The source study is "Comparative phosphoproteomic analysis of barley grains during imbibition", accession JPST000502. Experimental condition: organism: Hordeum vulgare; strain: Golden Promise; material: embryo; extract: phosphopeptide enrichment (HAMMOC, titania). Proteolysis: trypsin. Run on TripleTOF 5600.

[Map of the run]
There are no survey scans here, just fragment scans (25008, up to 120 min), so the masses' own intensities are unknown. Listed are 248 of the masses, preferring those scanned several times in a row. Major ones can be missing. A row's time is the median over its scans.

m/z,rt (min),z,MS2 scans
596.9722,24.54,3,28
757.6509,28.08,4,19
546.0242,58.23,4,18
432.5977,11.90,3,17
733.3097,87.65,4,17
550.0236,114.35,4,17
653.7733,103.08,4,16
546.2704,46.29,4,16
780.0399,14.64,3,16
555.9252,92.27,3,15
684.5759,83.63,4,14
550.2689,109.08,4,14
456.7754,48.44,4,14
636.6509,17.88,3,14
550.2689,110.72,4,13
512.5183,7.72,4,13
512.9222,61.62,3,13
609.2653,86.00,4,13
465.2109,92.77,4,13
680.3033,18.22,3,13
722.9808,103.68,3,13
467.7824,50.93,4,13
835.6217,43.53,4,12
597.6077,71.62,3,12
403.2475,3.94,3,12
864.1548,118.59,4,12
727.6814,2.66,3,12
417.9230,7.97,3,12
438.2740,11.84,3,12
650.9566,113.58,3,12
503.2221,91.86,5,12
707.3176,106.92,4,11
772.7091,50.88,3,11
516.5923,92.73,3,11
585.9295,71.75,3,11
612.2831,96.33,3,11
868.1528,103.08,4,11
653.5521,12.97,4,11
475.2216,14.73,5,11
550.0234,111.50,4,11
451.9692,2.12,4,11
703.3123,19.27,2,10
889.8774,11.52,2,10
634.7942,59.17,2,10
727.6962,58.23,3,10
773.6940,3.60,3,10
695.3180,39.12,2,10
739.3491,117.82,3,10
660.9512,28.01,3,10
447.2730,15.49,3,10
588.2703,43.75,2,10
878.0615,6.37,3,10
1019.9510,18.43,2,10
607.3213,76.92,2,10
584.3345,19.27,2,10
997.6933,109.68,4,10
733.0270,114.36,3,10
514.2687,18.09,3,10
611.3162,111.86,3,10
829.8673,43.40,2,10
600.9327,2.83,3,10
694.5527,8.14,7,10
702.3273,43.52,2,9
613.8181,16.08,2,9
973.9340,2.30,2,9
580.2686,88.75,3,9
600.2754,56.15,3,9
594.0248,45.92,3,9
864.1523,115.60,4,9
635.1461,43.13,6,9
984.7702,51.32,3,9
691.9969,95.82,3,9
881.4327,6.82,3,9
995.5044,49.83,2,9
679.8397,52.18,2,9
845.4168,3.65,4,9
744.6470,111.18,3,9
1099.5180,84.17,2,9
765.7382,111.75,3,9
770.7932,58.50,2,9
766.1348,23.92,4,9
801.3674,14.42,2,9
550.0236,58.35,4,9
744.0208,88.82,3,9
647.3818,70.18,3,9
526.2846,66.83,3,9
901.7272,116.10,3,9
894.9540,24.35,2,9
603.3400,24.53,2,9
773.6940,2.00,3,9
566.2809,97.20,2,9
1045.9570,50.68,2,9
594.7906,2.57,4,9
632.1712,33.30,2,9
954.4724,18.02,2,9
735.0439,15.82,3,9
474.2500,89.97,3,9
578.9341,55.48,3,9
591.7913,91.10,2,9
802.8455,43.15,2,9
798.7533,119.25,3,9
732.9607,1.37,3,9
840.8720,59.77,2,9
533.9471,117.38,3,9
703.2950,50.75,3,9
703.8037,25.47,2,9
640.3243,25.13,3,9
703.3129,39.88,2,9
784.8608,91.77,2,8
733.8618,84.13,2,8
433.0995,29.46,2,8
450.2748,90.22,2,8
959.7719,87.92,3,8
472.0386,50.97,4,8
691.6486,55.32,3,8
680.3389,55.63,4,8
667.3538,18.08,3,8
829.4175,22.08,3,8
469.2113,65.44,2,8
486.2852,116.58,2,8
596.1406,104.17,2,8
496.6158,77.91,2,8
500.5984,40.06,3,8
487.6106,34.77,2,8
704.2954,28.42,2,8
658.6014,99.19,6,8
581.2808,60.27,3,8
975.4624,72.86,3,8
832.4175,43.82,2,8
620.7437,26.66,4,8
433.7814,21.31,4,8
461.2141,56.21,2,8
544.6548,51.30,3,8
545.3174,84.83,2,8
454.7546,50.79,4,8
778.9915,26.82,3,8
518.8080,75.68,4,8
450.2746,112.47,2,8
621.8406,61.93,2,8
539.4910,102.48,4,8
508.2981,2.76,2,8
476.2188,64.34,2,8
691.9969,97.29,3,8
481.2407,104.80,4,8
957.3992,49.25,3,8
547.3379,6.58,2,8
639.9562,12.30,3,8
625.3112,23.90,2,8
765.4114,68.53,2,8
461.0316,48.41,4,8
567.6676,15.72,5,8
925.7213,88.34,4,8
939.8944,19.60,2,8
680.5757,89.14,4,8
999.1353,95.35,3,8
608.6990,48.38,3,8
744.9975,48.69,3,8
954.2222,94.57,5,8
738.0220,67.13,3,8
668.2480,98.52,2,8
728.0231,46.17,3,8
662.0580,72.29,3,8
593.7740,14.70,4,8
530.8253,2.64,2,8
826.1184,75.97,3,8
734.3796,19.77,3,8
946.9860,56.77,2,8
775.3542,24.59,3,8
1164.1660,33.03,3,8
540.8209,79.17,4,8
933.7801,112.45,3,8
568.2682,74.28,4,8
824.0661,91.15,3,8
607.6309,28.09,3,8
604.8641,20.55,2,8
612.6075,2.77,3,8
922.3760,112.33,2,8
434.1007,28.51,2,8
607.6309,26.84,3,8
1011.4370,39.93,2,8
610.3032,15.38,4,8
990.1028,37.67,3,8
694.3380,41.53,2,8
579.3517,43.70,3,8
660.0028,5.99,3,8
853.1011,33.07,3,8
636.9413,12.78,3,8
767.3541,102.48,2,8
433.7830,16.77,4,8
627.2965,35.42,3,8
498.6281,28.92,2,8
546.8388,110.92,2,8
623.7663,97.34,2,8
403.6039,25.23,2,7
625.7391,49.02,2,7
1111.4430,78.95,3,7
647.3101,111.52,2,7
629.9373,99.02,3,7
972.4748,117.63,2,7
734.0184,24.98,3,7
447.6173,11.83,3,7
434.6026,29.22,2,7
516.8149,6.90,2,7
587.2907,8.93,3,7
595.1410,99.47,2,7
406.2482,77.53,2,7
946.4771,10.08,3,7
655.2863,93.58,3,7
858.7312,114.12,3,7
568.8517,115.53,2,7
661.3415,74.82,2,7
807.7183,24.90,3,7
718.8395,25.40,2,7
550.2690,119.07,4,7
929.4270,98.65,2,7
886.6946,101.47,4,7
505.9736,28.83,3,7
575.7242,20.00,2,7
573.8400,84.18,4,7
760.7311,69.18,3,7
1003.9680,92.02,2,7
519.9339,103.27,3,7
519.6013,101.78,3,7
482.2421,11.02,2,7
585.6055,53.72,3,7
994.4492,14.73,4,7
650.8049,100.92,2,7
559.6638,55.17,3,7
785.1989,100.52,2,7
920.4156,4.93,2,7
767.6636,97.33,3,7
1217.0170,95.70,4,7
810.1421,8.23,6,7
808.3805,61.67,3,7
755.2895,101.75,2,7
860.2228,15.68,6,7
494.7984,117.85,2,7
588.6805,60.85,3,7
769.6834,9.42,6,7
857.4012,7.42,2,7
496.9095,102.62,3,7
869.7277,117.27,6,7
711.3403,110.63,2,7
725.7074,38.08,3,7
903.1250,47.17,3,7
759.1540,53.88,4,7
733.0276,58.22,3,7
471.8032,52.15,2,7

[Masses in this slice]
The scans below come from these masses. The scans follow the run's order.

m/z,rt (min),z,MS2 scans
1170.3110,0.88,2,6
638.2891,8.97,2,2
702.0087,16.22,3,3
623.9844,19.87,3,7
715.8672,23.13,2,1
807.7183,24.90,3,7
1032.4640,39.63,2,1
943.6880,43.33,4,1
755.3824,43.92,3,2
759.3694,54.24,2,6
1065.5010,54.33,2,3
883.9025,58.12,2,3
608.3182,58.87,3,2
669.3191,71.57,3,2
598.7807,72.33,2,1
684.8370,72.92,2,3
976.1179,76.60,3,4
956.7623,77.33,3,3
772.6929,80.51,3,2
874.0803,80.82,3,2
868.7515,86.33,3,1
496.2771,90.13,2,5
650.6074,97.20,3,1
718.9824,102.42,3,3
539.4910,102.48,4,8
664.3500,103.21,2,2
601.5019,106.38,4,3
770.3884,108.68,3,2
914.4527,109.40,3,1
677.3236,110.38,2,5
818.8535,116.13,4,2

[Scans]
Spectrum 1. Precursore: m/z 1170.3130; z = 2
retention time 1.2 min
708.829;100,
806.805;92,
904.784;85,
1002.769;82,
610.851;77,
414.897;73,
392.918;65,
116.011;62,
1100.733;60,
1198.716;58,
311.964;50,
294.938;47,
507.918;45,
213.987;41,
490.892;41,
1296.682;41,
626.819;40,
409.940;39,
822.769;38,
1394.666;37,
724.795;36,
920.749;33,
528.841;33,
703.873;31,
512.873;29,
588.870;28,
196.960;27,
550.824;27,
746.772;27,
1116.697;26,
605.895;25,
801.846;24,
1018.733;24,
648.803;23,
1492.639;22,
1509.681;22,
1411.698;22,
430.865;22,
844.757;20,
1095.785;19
Peaks accounted for: no assignments
Candidate: no reliable match

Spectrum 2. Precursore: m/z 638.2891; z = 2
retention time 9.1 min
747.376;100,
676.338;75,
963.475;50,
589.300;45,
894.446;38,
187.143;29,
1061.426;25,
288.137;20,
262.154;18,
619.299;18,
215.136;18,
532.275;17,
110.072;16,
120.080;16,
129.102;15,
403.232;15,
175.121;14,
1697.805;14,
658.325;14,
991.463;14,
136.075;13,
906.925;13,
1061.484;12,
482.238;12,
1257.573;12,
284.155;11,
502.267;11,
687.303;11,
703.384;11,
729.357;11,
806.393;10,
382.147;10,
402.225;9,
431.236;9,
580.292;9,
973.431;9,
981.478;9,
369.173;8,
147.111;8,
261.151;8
Peaks accounted for:
y_1	175.121
y_2	262.154
y_5	532.275
y_7	676.338
y_8	747.376
y_9	894.446
y_10	1061.426
b_2	215.136
y_7-H2O	658.325
y_8-H2O	729.357
y_10-H3PO4	963.475
y_10-H3PO4^2	482.238
b_4-H3PO4	431.236
b_5-H3PO4	502.267
a_2	187.143
precursor-H3PO4^2	589.300
Imm-F	120.080
Candidate: TLS(+79.97)FAGSNGVSR
Probability correct: 98%
Competing matches: none

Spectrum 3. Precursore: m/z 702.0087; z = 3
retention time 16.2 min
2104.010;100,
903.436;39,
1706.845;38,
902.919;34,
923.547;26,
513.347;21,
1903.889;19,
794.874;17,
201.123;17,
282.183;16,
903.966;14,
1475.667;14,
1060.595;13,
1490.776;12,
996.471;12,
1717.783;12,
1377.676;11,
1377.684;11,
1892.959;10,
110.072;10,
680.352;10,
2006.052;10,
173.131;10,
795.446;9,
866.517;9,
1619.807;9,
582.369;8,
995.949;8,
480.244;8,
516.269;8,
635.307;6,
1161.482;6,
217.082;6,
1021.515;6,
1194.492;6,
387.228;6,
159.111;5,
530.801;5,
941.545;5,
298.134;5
Peaks accounted for:
y_4	513.347
y_5	680.352
y_10	1021.515
y_14	1475.667
y_15^2	794.874
y_16	1717.783
y_17^2	902.919
y_18	1903.889
y_19^2	995.949
b_2	201.123
b_4	387.228
b_5	516.269
y_5-H3PO4	582.369
y_9-H3PO4	866.517
y_10-H3PO4	923.547
y_11-H3PO4	1060.595
y_11-H3PO4^2	530.801
y_14-H3PO4	1377.684
y_15-H3PO4	1490.776
y_16-H3PO4	1619.807
y_17-H3PO4	1706.845
y_19-H3PO4	1892.959
b_3-H2O	282.183
a_2	173.131
precursor	2104.010
internal SE	217.082
Imm-H	110.072
Candidate: LSVSEISDDHGGGAVS(+79.97)PLRK
Probability correct: 99%
Competing matches: none

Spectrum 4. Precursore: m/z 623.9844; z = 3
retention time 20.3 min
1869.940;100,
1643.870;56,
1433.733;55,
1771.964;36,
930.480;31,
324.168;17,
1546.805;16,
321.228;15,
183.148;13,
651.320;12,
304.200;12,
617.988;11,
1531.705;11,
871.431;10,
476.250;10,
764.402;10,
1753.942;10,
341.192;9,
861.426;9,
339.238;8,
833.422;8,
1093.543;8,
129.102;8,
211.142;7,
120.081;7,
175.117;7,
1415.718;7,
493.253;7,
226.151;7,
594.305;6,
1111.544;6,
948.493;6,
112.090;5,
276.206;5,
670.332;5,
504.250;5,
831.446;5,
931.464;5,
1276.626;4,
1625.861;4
Peaks accounted for:
y_1	175.117
y_5	493.253
y_6	594.305
y_7	651.320
y_8	764.402
y_14	1531.705
y_16^2	871.431
b_2	226.151
b_3	339.238
b_11	1276.626
y_9-H3PO4	833.422
y_10-H3PO4	930.480
y_11-H3PO4	1093.543
y_14-H3PO4	1433.733
y_15-H3PO4	1546.805
y_16-H3PO4	1643.870
b_3-H2O	321.228
precursor-H2O^3	617.988
precursor	1869.940
internal PL-CO	183.148
internal PL	211.142
internal PSR	341.192
Imm-F	120.081
Candidate: KPLPSRYPS(+79.97)LGTGGGFR
Probability correct: 50%
Competing matches: KPLPS(+79.97)RYPSLGTGGGFR 45%
The site of the modification is ambiguous.

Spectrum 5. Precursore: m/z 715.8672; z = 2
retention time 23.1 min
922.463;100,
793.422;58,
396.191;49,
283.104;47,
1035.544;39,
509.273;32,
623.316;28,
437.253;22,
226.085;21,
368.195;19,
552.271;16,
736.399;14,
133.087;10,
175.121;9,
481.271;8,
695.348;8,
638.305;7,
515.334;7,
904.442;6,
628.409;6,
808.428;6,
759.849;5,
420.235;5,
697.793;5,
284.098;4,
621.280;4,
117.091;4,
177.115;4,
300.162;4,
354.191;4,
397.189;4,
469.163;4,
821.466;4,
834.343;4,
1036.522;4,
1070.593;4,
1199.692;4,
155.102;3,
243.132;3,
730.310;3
Peaks accounted for:
y_1	175.121
y_3	437.253
y_4	552.271
y_5	623.316
y_6	736.399
y_7	793.422
y_8	922.463
y_9	1035.544
b_3	226.085
b_4	283.104
b_5	396.191
b_6	509.273
b_7	638.305
b_8	695.348
b_9	808.428
y_8-H2O	904.442
b_7-NH3	621.280
a_5	368.195
internal IE	243.132
Candidate: AN(-17.03)GGLIEGIADYVR
Probability correct: 70%
Competing matches: none

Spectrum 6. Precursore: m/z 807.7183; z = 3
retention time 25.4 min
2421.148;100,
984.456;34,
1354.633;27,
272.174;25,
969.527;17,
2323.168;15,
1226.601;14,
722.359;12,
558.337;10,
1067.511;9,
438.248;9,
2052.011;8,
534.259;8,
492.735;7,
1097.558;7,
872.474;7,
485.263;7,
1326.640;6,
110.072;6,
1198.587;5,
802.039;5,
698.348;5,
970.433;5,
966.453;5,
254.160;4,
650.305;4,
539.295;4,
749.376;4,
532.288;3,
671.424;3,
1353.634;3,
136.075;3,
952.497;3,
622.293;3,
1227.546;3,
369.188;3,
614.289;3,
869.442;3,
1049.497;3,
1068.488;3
Peaks accounted for:
y_2	272.174
y_8	970.433
y_9	1067.511
y_9^2	534.259
b_2	254.160
b_8	722.359
b_9	869.442
b_10	984.456
b_10^2	492.735
b_11	1097.558
b_12	1226.601
b_13	1354.633
y_4-H3PO4	438.248
y_5-H3PO4	539.295
y_8-H3PO4	872.474
y_9-H3PO4	969.527
y_9-H2O	1049.497
y_9-H3PO4^2	485.263
b_10-H2O	966.453
b_20-H3PO4	2052.011
a_12	1198.587
precursor-NH3^3	802.039
precursor	2421.148
internal PPVHT	532.288
Imm-H	110.072
Candidate: PRPAAGGDFDIEQPPVHTPS(+79.97)PR
Probability correct: 95%
Competing matches: none

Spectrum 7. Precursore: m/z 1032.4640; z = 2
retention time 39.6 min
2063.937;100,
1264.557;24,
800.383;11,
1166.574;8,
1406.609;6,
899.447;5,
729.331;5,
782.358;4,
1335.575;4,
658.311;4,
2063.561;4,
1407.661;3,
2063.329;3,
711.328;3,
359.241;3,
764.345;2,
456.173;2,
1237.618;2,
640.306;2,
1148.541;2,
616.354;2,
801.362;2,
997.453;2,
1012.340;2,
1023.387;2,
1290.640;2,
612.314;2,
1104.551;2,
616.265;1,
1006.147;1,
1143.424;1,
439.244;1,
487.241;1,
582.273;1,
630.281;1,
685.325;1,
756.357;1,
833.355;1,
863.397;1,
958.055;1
Peaks accounted for:
y_3	359.241
y_9	899.447
y_12	1264.557
y_13	1335.575
y_14	1406.609
b_7	658.311
b_8	729.331
b_9	800.383
y_12-H3PO4	1166.574
y_13-H3PO4	1237.618
b_7-H2O	640.306
b_8-H2O	711.328
b_9-H2O	782.358
Candidate: AGGEETLAAPST(+79.97)PADAADALR
Probability correct: 65%
Competing matches: AGGEETLAAPS(+79.97)TPADAADALR 25%
The site of the modification is ambiguous.

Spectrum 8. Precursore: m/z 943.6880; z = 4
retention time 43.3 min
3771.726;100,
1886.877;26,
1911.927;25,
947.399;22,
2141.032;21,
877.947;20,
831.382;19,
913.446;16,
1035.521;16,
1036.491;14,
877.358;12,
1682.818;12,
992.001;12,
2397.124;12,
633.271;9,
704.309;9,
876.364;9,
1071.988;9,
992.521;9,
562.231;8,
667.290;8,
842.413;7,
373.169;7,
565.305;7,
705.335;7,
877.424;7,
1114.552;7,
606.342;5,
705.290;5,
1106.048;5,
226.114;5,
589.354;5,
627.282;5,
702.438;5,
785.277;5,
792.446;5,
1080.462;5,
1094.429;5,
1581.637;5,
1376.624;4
Peaks accounted for:
y_14	1682.818
y_15^2	877.424
y_17	1911.927
y_18^2	992.001
y_19^2	1035.521
y_20	2141.032
y_21^2	1114.552
b_5	562.231
b_6	633.271
b_7	704.309
b_9	876.364
b_10	947.399
y_21-NH3^2	1106.048
b_7-H3PO4	606.342
Candidate: PSS(+79.97)PLAAGDAPSTSGPASASASAAPADDDDRVFLVQHR
Probability correct: 70%
Competing matches: PS(+79.97)SPLAAGDAPSTSGPASASASAAPADDDDRVFLVQHR 20%
The site of the modification is ambiguous.

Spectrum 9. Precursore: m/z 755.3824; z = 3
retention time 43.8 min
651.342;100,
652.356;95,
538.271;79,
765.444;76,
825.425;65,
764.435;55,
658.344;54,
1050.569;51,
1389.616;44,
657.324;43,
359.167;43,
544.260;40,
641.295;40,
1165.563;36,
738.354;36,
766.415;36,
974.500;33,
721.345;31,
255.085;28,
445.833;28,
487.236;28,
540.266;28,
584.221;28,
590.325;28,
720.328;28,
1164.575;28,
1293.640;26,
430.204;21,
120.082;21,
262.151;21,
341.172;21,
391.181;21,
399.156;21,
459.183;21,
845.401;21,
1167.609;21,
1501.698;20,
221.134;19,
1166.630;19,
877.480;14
Peaks accounted for:
y_2	262.151
y_4	538.271
y_5	651.342
y_6	764.435
y_10	1164.575
b_3	359.167
b_5	544.260
b_6	657.324
b_8	825.425
Imm-F	120.082
Candidate: NPFGQIPAFQDGDLLLFESR
Probability correct: 90%
Competing matches: none

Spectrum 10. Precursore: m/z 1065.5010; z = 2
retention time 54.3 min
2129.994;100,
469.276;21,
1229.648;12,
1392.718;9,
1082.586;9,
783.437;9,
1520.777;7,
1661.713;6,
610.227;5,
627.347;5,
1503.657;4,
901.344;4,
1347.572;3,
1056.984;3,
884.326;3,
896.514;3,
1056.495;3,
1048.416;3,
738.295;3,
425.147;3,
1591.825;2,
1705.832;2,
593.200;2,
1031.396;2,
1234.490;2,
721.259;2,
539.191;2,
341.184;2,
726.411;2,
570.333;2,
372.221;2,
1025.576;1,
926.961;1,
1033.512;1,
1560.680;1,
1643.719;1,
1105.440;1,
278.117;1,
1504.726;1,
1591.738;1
Peaks accounted for:
y_3	372.221
y_4	469.276
y_5	570.333
y_6	627.347
y_7	726.411
y_8	783.437
y_9	896.514
y_10	1025.576
y_11	1082.586
y_12	1229.648
y_13	1392.718
y_14	1520.777
y_15	1591.825
y_16	1705.832
y_17^2	926.961
b_2	278.117
b_3	425.147
b_4	539.191
b_5	610.227
b_6	738.295
b_7	901.344
b_8	1048.416
b_9	1105.440
b_10	1234.490
b_11	1347.572
b_13	1503.657
b_14	1560.680
b_15	1661.713
b_5-NH3	593.200
b_6-NH3	721.259
b_7-NH3	884.326
b_8-NH3	1031.396
b_15-H2O	1643.719
precursor-H2O^2	1056.495
precursor-NH3^2	1056.984
precursor	2129.994
Candidate: NYM(+15.99)NAQYFGEIGVGTPPQK
Probability correct: 99%
Competing matches: none

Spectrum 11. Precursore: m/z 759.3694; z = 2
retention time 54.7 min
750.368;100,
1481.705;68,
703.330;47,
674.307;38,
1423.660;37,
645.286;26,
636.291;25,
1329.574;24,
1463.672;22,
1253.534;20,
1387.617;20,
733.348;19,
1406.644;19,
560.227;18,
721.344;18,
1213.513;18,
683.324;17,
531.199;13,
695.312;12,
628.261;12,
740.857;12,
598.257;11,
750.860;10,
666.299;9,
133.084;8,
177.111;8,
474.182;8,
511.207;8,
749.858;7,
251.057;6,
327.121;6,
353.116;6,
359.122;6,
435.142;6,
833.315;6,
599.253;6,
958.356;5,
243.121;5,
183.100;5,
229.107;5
Peaks accounted for: no assignments
Candidate: not identified

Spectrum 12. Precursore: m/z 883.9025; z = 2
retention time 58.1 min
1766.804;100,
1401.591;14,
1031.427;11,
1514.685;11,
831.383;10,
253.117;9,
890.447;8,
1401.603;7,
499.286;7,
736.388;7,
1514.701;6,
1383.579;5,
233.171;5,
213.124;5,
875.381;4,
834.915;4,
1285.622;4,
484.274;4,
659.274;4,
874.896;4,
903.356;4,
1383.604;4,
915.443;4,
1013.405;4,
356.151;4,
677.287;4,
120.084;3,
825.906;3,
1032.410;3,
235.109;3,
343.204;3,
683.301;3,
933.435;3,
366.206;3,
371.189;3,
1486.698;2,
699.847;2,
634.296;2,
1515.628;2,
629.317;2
Peaks accounted for:
y_2	253.117
y_3	366.206
y_7	736.388
b_9	903.356
b_10	1031.427
b_14	1401.603
b_15	1514.685
b_16^2	831.383
y_2-H2O	235.109
b_5-H2O	356.151
b_8-H3PO4	677.287
b_10-H3PO4	933.435
b_10-H2O	1013.405
b_14-H2O	1383.604
a_15	1486.698
precursor-H3PO4^2	834.915
precursor-H2O^2	874.896
precursor-NH3^2	875.381
precursor	1766.804
internal PSSVI	484.274
Imm-F	120.084
Candidate: AGASSSS(+79.97)FKQPSSVIFS
Probability correct: 30%
Competing matches: AGASS(+79.97)SSFKQPSSVIFS 25%; AGASSS(+79.97)SFKQPSSVIFS 20%; AGAS(+79.97)SSSFKQPSSVIFS 15%
The site of the modification is ambiguous.

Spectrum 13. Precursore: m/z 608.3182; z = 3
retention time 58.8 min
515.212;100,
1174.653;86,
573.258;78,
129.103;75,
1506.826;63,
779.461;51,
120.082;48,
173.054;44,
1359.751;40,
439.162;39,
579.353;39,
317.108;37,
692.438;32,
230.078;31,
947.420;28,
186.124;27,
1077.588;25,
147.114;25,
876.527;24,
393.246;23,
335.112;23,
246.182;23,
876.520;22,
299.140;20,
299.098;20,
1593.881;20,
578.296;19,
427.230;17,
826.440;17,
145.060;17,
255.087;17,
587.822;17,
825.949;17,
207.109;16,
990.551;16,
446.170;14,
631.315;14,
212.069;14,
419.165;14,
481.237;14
Peaks accounted for:
y_1	147.114
y_2	246.182
y_3	393.246
y_5	579.353
y_6	692.438
y_7	779.461
y_8	876.520
y_10	990.551
y_11	1077.588
y_12	1174.653
y_12^2	587.822
y_14	1359.751
y_15	1506.826
y_16	1593.881
y_17^2	825.949
b_2	173.054
b_3	230.078
b_4	317.108
b_11	947.420
y_1-H2O	129.103
b_3-H2O	212.069
b_4-H2O	299.098
b_5-H2O	446.170
a_2	145.060
internal GK	186.124
Imm-F	120.082
Candidate: DGGSFGKPSGGPSLSVFVK
Probability correct: 99%
Competing matches: none

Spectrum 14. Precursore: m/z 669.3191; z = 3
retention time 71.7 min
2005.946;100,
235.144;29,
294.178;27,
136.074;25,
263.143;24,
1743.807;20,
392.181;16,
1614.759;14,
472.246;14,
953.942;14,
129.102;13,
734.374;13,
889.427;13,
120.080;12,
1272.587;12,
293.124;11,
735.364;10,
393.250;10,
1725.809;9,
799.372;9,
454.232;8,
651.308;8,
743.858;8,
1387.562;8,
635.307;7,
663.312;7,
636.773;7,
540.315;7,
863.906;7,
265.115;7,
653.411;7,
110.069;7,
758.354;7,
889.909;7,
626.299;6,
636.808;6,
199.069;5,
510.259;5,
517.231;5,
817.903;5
Peaks accounted for:
y_2	294.178
y_3	393.250
y_4	540.315
y_5	653.411
y_8	1272.587
y_10^2	758.354
y_11	1614.759
y_12	1743.807
y_13^2	953.942
b_2	263.143
b_3	392.181
b_6	734.374
y_1-H2O	129.102
y_11-NH3^2	799.372
y_12-H2O	1725.809
y_12-NH3^2	863.906
a_2	235.144
precursor-H2O^3	663.312
precursor	2005.946
Imm-F	120.080
Imm-Y	136.074
Candidate: VYEVKDPNC(+305.07)IFVFK
Probability correct: 85%
Competing matches: none

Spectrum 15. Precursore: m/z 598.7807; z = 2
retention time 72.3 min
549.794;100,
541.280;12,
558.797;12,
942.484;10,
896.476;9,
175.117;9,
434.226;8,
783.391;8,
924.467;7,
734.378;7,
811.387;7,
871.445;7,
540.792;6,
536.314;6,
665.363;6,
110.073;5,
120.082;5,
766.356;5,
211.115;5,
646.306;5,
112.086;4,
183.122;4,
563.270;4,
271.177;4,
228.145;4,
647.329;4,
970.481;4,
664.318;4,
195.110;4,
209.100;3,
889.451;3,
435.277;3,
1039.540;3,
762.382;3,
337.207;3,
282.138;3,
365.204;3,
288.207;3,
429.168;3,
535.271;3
Peaks accounted for:
y_1	175.117
y_2	288.207
y_3	435.277
y_4	536.314
y_5	665.363
b_2	228.145
b_3	365.204
y_2-NH3	271.177
y_6-H3PO4	734.378
y_7-H3PO4	871.445
y_8-H3PO4	942.484
b_2-NH3	211.115
b_4-H3PO4	434.226
b_5-H3PO4	563.270
b_5-H3PO4^2	282.138
b_6-H3PO4	664.318
b_7-H3PO4	811.387
b_8-H3PO4	924.467
a_3	337.207
precursor-H3PO4^2	549.794
Imm-H	110.073
Imm-R-NH3	112.086
Imm-F	120.082
Candidate: RAHS(+79.97)ETFIR
Probability correct: 75%
Competing matches: RAHS(+79.97)ETFLR 25%
Leucine and isoleucine cannot be told apart here.

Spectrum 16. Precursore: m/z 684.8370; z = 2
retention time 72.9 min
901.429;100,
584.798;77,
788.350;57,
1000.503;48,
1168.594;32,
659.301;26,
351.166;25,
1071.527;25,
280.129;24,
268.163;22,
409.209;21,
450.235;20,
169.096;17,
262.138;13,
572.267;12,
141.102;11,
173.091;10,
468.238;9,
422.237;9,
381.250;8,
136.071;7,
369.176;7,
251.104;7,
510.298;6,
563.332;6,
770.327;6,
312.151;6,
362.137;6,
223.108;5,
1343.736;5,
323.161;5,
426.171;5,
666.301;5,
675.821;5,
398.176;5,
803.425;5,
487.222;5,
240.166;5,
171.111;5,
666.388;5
Peaks accounted for:
y_2	262.138
y_3	409.209
y_4	572.267
y_5	659.301
y_6	788.350
y_7	901.429
y_8	1000.503
y_9	1071.527
y_10	1168.594
y_10^2	584.798
b_4	369.176
b_5	468.238
y_6-H2O	770.327
b_3-H2O	280.129
b_4-H2O	351.166
b_5-H2O	450.235
a_2	173.091
precursor-H2O^2	675.821
internal AP-CO	141.102
internal AP	169.096
internal AV	171.111
internal SY-CO	223.108
internal SY	251.104
internal PAV	268.163
internal PAVI	381.250
Candidate: EAPAVIESYFDK
Probability correct: 99%
Competing matches: none

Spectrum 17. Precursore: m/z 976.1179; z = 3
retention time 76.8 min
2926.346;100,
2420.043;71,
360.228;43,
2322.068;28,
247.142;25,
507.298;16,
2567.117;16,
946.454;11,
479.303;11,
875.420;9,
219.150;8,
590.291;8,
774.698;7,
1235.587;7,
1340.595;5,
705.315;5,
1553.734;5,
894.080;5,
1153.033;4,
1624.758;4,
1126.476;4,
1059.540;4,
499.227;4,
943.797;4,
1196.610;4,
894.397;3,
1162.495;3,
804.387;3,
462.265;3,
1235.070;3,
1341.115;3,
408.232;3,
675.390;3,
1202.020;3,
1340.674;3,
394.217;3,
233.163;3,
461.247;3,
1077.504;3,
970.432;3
Peaks accounted for:
y_4	461.247
y_5	590.291
y_6	705.315
y_7	804.387
y_8	875.420
y_9	946.454
y_10	1059.540
y_11	1196.610
y_13	1340.674
y_23^2	1126.476
y_25	2420.043
y_27^2	1340.595
b_2	247.142
b_3	360.228
b_4	507.298
b_6	675.390
b_26	2567.117
y_16-H3PO4	1553.734
y_17-H3PO4	1624.758
y_23-H3PO4^2	1077.504
y_25-H3PO4	2322.068
y_25-NH3^2	1202.020
b_26-H3PO4^2	1235.070
a_2	219.150
a_4	479.303
precursor-NH3^3	970.432
precursor	2926.346
Candidate: VFLFPASGADQAASGS(+79.97)GSHLAAVDETGQR
Probability correct: 45%
Competing matches: VFLFPASGADQAAS(+79.97)GSGSHLAAVDETGQR 35%; VFLFPAS(+79.97)GADQAASGSGSHLAAVDETGQR 10%; VFLFPASGADQAASGSGS(+79.97)HLAAVDETGQR 10%
The site of the modification is ambiguous.

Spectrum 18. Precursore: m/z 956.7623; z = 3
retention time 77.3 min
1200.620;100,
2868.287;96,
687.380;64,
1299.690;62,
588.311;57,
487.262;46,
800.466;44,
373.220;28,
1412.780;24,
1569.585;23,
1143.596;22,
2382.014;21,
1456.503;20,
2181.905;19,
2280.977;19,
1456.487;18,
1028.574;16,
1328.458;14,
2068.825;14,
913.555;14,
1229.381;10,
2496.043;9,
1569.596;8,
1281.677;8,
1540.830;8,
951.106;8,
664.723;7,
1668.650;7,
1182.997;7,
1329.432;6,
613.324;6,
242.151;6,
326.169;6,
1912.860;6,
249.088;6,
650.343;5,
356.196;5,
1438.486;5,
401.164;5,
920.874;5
Peaks accounted for:
y_3	373.220
y_4	487.262
y_5	588.311
y_6	687.380
y_7	800.466
y_8	913.555
y_9	1028.574
y_10	1143.596
y_11	1200.620
y_12	1299.690
y_12^2	650.343
y_13	1412.780
y_14	1540.830
b_2	249.088
b_8	1229.381
b_9	1328.458
b_10	1456.503
b_11	1569.585
b_12	1668.650
b_16	2068.825
b_17	2181.905
b_18	2280.977
b_19	2382.014
b_20	2496.043
y_3-NH3	356.196
y_12-H2O	1281.677
b_10-H2O	1438.486
precursor	2868.287
internal QI	242.151
internal GDDL	401.164
Candidate: M(+15.99)TEEC(+305.07)GEQVQIVGDDLLVTNPTR
Probability correct: 80%
Competing matches: none

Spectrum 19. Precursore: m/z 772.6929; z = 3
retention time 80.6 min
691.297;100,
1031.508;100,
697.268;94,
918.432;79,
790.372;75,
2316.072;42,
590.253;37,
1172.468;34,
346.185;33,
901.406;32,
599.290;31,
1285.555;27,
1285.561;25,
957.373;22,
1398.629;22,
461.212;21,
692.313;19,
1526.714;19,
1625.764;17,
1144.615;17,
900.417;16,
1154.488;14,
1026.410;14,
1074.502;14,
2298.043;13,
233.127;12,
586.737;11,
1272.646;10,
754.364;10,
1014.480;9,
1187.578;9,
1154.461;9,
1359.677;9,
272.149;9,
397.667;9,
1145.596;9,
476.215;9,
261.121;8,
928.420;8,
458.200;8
Peaks accounted for:
y_3	346.185
y_4	461.212
y_5	590.253
y_6	691.297
y_7	790.372
y_8	918.432
y_9	1031.508
y_10	1144.615
y_11	1272.646
y_12	1359.677
b_6	697.268
b_7^2	397.667
b_8	957.373
b_10	1172.468
b_10^2	586.737
b_11	1285.555
b_12	1398.629
b_13	1526.714
b_14	1625.764
b_16^2	928.420
y_8-H2O	900.417
y_8-NH3	901.406
y_9-NH3	1014.480
b_6-H3PO4	599.290
b_9-H2O	1026.410
b_10-H3PO4	1074.502
b_10-H2O	1154.461
b_11-H3PO4	1187.578
internal PY-CO	233.127
internal PY	261.121
internal PYSQ	476.215
Candidate: RTSS(+79.97)ANPYSQILQVTEDGNR
Probability correct: 45%
Competing matches: RTS(+79.97)SANPYSQILQVTEDGNR 35%; RT(+79.97)SSANPYSQILQVTEDGNR 20%
The site of the modification is ambiguous.

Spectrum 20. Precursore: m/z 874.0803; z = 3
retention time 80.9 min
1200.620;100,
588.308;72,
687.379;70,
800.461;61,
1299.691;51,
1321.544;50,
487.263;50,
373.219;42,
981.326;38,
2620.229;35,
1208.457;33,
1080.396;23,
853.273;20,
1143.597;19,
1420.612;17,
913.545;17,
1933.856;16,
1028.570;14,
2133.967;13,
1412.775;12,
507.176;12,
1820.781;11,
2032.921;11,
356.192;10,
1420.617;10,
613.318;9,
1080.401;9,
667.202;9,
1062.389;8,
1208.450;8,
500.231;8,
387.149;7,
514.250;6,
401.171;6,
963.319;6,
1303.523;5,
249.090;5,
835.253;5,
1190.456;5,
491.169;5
Peaks accounted for:
y_3	373.219
y_4	487.263
y_5	588.308
y_6	687.379
y_7	800.461
y_8	913.545
y_9	1028.570
y_10	1143.597
y_11	1200.620
y_12	1299.691
y_13	1412.775
b_2	249.090
b_4	507.176
b_5	667.202
b_7	853.273
b_8	981.326
b_9	1080.396
b_10	1208.457
b_11	1321.544
b_12	1420.612
b_16	1820.781
b_17	1933.856
b_18	2032.921
b_19	2133.967
y_3-NH3	356.192
b_7-H2O	835.253
b_8-H2O	963.319
b_9-H2O	1062.389
b_10-H2O	1190.456
b_11-H2O	1303.523
precursor	2620.229
internal VGDD	387.149
Candidate: M(+15.99)TEEC(+57.02)GEQVQIVGDDLLVTNPTR
Probability correct: 99%
Competing matches: none

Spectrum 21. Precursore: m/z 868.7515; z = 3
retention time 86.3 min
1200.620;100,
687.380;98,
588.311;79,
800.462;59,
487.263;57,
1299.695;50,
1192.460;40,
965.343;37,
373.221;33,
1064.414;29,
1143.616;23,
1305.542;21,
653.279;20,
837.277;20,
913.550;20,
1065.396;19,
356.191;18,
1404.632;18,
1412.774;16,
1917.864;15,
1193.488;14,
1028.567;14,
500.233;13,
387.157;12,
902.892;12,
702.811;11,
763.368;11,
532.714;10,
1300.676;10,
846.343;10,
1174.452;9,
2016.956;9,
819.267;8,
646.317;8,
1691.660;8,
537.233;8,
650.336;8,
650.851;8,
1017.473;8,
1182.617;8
Compared with scan 20, this peptide measures about 15.99 Da lighter. Recurring here: scan 20's y_6, y_7, y_8, y_9, y_10, y_11, y_12 and y_13. Shifted by that mass: scan 20's b_7 to 837.277, b_8 to 965.343, b_9 to 1064.414, b_10 to 1192.460, b_11 to 1305.542.
Peaks accounted for:
y_3	373.221
y_4	487.263
y_5	588.311
y_6	687.380
y_7	800.462
y_8	913.550
y_9	1028.567
y_10	1143.616
y_11	1200.620
y_12	1299.695
y_13	1412.774
b_7	837.277
b_8	965.343
b_9	1064.414
b_10	1192.460
b_11	1305.542
b_12	1404.632
b_17	1917.864
b_18	2016.956
y_3-NH3	356.191
y_11-H2O	1182.617
b_7-H2O	819.267
b_10-H2O	1174.452
Candidate: MTEEC(+57.02)GEQVQIVGDDLLVTNPTR
Probability correct: 99%
Competing matches: none

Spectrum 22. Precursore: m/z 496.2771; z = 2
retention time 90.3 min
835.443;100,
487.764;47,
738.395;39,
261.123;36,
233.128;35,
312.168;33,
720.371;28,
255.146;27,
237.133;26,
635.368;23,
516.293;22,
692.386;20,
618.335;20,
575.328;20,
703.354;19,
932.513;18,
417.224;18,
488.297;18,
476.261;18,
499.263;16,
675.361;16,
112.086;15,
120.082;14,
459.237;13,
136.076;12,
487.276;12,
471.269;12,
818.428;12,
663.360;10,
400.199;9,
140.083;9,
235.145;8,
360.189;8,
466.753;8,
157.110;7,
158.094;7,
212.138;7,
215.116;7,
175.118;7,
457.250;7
Peaks accounted for:
y_1	175.118
y_4	476.261
y_5	575.328
y_6	738.395
y_7	835.443
b_3	417.224
b_4	516.293
b_5	663.360
y_1-H2O	157.110
y_1-NH3	158.094
y_2-NH3	255.146
y_3-NH3	312.168
y_4-NH3	459.237
b_2-NH3	237.133
b_3-NH3	400.199
b_4-NH3	499.263
b_6-NH3	703.354
a_4	488.297
a_5	635.368
precursor-H2O^2	487.276
precursor-NH3^2	487.764
internal PY-CO	233.128
internal PY	261.123
internal PYV	360.189
Imm-R-NH3	112.086
Imm-F	120.082
Imm-Y	136.076
Candidate: RPYVFGPR
Probability correct: 99%
Competing matches: none

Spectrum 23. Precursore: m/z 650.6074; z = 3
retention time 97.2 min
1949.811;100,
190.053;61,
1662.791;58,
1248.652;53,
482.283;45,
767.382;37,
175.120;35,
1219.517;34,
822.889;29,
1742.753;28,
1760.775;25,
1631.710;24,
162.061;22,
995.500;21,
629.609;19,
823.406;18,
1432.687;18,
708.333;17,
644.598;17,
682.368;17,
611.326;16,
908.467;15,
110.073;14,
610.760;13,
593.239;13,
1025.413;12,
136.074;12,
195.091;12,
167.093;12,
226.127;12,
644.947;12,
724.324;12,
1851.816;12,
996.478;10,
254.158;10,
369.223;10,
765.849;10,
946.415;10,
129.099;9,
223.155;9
Peaks accounted for:
y_1	175.120
y_4	482.283
y_5	611.326
y_6	682.368
y_8	908.467
y_9	995.500
y_11	1248.652
y_12^2	708.333
y_13^2	765.849
y_14	1631.710
y_15	1760.775
b_1	190.053
y_13-H3PO4	1432.687
y_14-H3PO4^2	767.382
y_15-H3PO4	1662.791
y_15-H2O	1742.753
a_1	162.061
precursor-H2O^3	644.598
precursor-NH3^3	644.947
precursor	1949.811
internal GH-CO	167.093
internal GH	195.091
Imm-H	110.073
Candidate: (+42.01)-M(+15.99)ETDS(+79.97)PRSPEAEIGHR
Probability correct: 98%
Competing matches: none

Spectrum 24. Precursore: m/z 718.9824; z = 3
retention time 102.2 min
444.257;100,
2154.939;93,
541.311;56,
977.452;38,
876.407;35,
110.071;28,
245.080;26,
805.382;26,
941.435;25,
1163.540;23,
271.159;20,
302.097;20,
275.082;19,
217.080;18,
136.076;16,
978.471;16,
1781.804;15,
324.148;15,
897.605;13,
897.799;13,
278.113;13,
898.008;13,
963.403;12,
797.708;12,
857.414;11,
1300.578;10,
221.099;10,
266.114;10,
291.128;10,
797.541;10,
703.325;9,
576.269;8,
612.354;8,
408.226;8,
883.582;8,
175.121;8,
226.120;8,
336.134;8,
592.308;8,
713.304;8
Peaks accounted for:
y_1	175.121
y_6	805.382
y_7	876.407
y_8	977.452
y_9	1163.540
y_10	1300.578
y_15	1781.804
b_2	275.082
precursor-NH3^3	713.304
precursor	2154.939
Imm-H	110.071
Imm-Y	136.076
Candidate: NC(+57.02)VSEHGAHWTAGYC(+57.02)HLR
Probability correct: 90%
Competing matches: none

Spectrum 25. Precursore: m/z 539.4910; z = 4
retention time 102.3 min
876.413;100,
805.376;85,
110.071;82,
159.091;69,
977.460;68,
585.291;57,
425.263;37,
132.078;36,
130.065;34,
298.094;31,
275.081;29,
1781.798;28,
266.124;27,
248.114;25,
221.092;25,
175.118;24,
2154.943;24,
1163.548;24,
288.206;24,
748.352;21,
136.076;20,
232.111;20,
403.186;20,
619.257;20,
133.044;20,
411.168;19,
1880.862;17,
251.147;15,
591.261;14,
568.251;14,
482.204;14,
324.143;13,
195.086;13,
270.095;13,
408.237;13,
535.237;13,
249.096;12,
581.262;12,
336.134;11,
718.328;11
Same neutral mass as scan 24, at another charge and at about the same time. Shared peaks include scan 24's b_2, y_1, y_6, y_7, y_8, y_9 and y_15.
Peaks accounted for:
y_1	175.118
y_2	288.206
y_3	425.263
y_4	585.291
y_5	748.352
y_6	805.376
y_6^2	403.186
y_7	876.413
y_8	977.460
y_9	1163.548
y_15	1781.798
y_16	1880.862
b_2	275.081
y_3-NH3	408.237
precursor-NH3^4	535.237
precursor	2154.943
internal HG	195.086
internal GY	221.092
internal HGA	266.124
internal C(+57.02)H	298.094
internal HW	324.143
Imm-H	110.071
Imm-C(cam)	133.044
Imm-Y	136.076
Imm-W	159.091
Candidate: NC(+57.02)VSEHGAHWTAGYC(+57.02)HLR
Probability correct: 99%
Competing matches: none

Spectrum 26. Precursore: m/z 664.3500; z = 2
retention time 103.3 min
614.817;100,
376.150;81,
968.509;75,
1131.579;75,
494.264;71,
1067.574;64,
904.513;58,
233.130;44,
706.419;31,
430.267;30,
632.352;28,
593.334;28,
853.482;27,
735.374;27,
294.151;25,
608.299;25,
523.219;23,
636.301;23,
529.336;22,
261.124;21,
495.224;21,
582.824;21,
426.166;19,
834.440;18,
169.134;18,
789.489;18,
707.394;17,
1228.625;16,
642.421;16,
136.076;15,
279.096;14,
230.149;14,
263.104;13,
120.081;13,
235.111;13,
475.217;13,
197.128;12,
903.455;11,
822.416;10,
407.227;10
Peaks accounted for:
y_2	294.151
y_3	407.227
y_4	494.264
y_5	593.334
y_6	706.419
y_7	853.482
y_8	968.509
y_9	1131.579
y_10	1228.625
y_10^2	614.817
b_2	197.128
b_4	475.217
b_6	735.374
b_7	834.440
y_2-CH4SO	230.149
y_4-CH4SO	430.267
y_5-CH4SO	529.336
y_6-CH4SO	642.421
y_7-CH4SO	789.489
y_8-CH4SO	904.513
y_9-CH4SO	1067.574
b_8-H2O	903.455
a_2	169.134
precursor-CH4SO^2	632.352
internal PY-CO	233.130
internal PY	261.124
internal DF	263.104
internal YD	279.096
internal PYD	376.150
internal YDF	426.166
internal PYDF	523.219
internal PYDFL	636.301
Imm-F	120.081
Imm-Y	136.076
Candidate: VPYDFLVSLM(+15.99)K
Probability correct: 99%
Competing matches: none

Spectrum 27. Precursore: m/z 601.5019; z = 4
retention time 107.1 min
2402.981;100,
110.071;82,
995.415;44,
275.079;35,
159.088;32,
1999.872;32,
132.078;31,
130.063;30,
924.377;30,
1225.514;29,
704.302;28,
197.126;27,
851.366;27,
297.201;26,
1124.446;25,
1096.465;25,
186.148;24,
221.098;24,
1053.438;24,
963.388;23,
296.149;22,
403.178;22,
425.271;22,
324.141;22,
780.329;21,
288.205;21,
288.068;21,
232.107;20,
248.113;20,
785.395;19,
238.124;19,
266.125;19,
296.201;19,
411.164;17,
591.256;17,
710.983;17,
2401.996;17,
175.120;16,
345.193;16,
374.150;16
Peaks accounted for:
y_1	175.120
y_2	288.205
y_3	425.271
y_6	1053.438
y_7	1124.446
y_8	1225.514
b_2	275.079
b_3	374.150
b_13^2	704.302
y_14-NH3^2	963.388
precursor	2402.981
internal HGA	266.125
internal SEHG	411.164
Imm-H	110.071
Candidate: NC(+57.02)VSEHGAHWTAGYC(+305.07)HLR
Probability correct: 40%
Competing matches: none

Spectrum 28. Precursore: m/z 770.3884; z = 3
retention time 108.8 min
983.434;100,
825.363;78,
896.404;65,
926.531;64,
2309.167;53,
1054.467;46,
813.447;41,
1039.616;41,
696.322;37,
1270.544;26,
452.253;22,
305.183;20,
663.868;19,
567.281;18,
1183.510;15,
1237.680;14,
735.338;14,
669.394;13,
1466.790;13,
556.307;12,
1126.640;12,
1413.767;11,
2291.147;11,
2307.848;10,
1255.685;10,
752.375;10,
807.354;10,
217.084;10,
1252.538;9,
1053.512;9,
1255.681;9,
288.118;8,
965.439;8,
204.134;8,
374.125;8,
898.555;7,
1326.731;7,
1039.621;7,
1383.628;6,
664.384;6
Peaks accounted for:
y_2	204.134
y_3	305.183
y_4	452.253
y_5	567.281
y_6	696.322
y_7	825.363
y_8	896.404
y_9	983.434
y_10	1054.467
y_11	1183.510
y_12	1270.544
y_13	1383.628
b_5	556.307
b_6	669.394
b_8	813.447
b_9	926.531
b_10	1039.616
b_11	1126.640
b_12	1255.685
b_13	1326.731
b_13^2	663.868
b_14	1413.767
b_20^2	1053.512
y_7-H2O	807.354
y_12-H2O	1252.538
b_12-H2O	1237.680
b_15-H2O	1466.790
precursor	2309.167
internal SE	217.084
internal SEA	288.118
Candidate: KLDAQLSGLLSEASAEEDFTGK
Probability correct: 99%
Competing matches: none

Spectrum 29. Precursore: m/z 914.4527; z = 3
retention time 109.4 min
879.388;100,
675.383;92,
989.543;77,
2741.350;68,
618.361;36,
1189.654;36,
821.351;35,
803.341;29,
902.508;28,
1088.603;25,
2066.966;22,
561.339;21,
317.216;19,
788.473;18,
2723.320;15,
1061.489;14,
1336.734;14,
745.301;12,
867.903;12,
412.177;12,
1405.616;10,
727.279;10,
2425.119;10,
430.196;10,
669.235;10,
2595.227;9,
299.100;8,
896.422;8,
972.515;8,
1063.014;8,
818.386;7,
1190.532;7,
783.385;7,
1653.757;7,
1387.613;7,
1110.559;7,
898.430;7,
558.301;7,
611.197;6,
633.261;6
Peaks accounted for:
y_3	317.216
y_5	561.339
y_6	618.361
y_7	675.383
y_8	788.473
y_9	902.508
y_10	989.543
y_11	1088.603
y_12	1189.654
y_13	1336.734
b_4	430.196
b_7	783.385
b_8	898.430
b_9	1061.489
b_10	1190.532
b_13	1405.616
b_15	1653.757
b_19	2066.966
b_23	2425.119
b_25	2595.227
y_10-NH3	972.515
b_3-H2O	299.100
b_4-H2O	412.177
b_13-H2O	1387.613
b_16-H2O^2	867.903
precursor	2741.350
Candidate: DNSLKPQDYEGGTFTVSNLGGPFGIK
Probability correct: 99%
Competing matches: none

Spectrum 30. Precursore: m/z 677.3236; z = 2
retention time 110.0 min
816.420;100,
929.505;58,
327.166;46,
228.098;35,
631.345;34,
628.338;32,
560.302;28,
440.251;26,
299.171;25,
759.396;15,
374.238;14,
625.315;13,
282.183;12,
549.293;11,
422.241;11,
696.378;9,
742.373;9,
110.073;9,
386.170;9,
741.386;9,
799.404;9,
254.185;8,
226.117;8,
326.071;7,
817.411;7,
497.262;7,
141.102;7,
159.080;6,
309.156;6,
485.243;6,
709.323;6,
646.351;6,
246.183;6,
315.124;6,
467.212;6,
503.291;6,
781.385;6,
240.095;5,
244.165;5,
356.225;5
Peaks accounted for:
y_2	246.183
y_3	374.238
y_4	503.291
y_5	560.302
y_6	631.345
y_7	759.396
y_8	816.420
y_9	929.505
b_3	326.071
y_7-H2O	741.386
y_7-NH3	742.373
y_8-NH3	799.404
y_11-H3PO4^2	549.293
b_3-H3PO4	228.098
b_4-H3PO4	327.166
b_5-H3PO4	440.251
b_6-H3PO4	497.262
b_8-H3PO4	696.378
precursor-H3PO4^2	628.338
internal LGQ	299.171
internal QAGE	386.170
Candidate: TGS(+79.97)VLGQAGEQVK
Probability correct: 90%
Competing matches: T(+79.97)GSVLGQAGEQVK 5%
The site of the modification is ambiguous.

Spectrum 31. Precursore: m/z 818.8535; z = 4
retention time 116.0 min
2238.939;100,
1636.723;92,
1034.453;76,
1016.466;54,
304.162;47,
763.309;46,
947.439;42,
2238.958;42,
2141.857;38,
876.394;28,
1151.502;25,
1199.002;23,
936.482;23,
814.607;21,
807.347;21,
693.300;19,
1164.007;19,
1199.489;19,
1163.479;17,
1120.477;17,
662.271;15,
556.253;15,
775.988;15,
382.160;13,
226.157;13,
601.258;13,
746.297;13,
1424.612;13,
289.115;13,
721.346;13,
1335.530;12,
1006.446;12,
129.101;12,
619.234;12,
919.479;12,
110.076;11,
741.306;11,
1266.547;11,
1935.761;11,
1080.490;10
Peaks accounted for:
y_2	304.162
y_4	556.253
y_5	693.300
y_6	807.347
y_9	1151.502
y_11^2	662.271
y_18	2141.857
y_19	2238.939
y_20^2	1163.479
y_20^3	775.988
y_21^2	1199.002
b_2	226.157
b_6	763.309
b_6^2	382.160
b_7	876.394
b_8	947.439
b_9	1034.453
b_6-NH3	746.297
b_9-H3PO4	936.482
b_9-H2O	1016.466
precursor-NH3^4	814.607
internal PPNYE	601.258
internal PNYED	619.234
Candidate: KPS(+79.97)NQQIASPPNYEDVTGDTQDNHHDER
Probability correct: 90%
Competing matches: none

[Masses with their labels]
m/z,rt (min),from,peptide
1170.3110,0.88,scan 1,not assigned
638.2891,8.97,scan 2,TLS(+79.97)FAGSNGVSR
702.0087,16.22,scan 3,LSVSEISDDHGGGAVS(+79.97)PLRK
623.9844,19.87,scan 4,KPLPSRYPS(+79.97)LGTGGGFR (site uncertain)
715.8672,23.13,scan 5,AN(-17.03)GGLIEGIADYVR (uncertain)
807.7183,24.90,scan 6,PRPAAGGDFDIEQPPVHTPS(+79.97)PR
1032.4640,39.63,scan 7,AGGEETLAAPST(+79.97)PADAADALR (site uncertain)
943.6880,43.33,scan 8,PSS(+79.97)PLAAGDAPSTSGPASASASAAPADDDDRVFLVQHR (site uncertain)
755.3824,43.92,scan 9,NPFGQIPAFQDGDLLLFESR
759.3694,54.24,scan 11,not assigned
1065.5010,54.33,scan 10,NYM(+15.99)NAQYFGEIGVGTPPQK
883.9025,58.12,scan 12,AGASSSS(+79.97)FKQPSSVIFS (site uncertain)
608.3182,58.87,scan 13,DGGSFGKPSGGPSLSVFVK
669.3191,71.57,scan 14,VYEVKDPNC(+305.07)IFVFK
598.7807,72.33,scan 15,RAHS(+79.97)ETFIR (I or L uncertain)
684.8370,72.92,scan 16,EAPAVIESYFDK
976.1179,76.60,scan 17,VFLFPASGADQAASGS(+79.97)GSHLAAVDETGQR (site uncertain)
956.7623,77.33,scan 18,M(+15.99)TEEC(+305.07)GEQVQIVGDDLLVTNPTR (uncertain)
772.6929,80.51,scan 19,RTSS(+79.97)ANPYSQILQVTEDGNR (site uncertain)
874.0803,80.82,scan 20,M(+15.99)TEEC(+57.02)GEQVQIVGDDLLVTNPTR
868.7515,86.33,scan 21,MTEEC(+57.02)GEQVQIVGDDLLVTNPTR
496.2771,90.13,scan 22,RPYVFGPR
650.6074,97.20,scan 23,(+42.01)-M(+15.99)ETDS(+79.97)PRSPEAEIGHR
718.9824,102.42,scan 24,NC(+57.02)VSEHGAHWTAGYC(+57.02)HLR
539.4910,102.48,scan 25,NC(+57.02)VSEHGAHWTAGYC(+57.02)HLR
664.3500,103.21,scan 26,VPYDFLVSLM(+15.99)K
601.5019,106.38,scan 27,NC(+57.02)VSEHGAHWTAGYC(+305.07)HLR (only a guess)
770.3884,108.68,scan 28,KLDAQLSGLLSEASAEEDFTGK
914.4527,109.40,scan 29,DNSLKPQDYEGGTFTVSNLGGPFGIK
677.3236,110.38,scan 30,TGS(+79.97)VLGQAGEQVK (site uncertain)
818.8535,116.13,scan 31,KPS(+79.97)NQQIASPPNYEDVTGDTQDNHHDER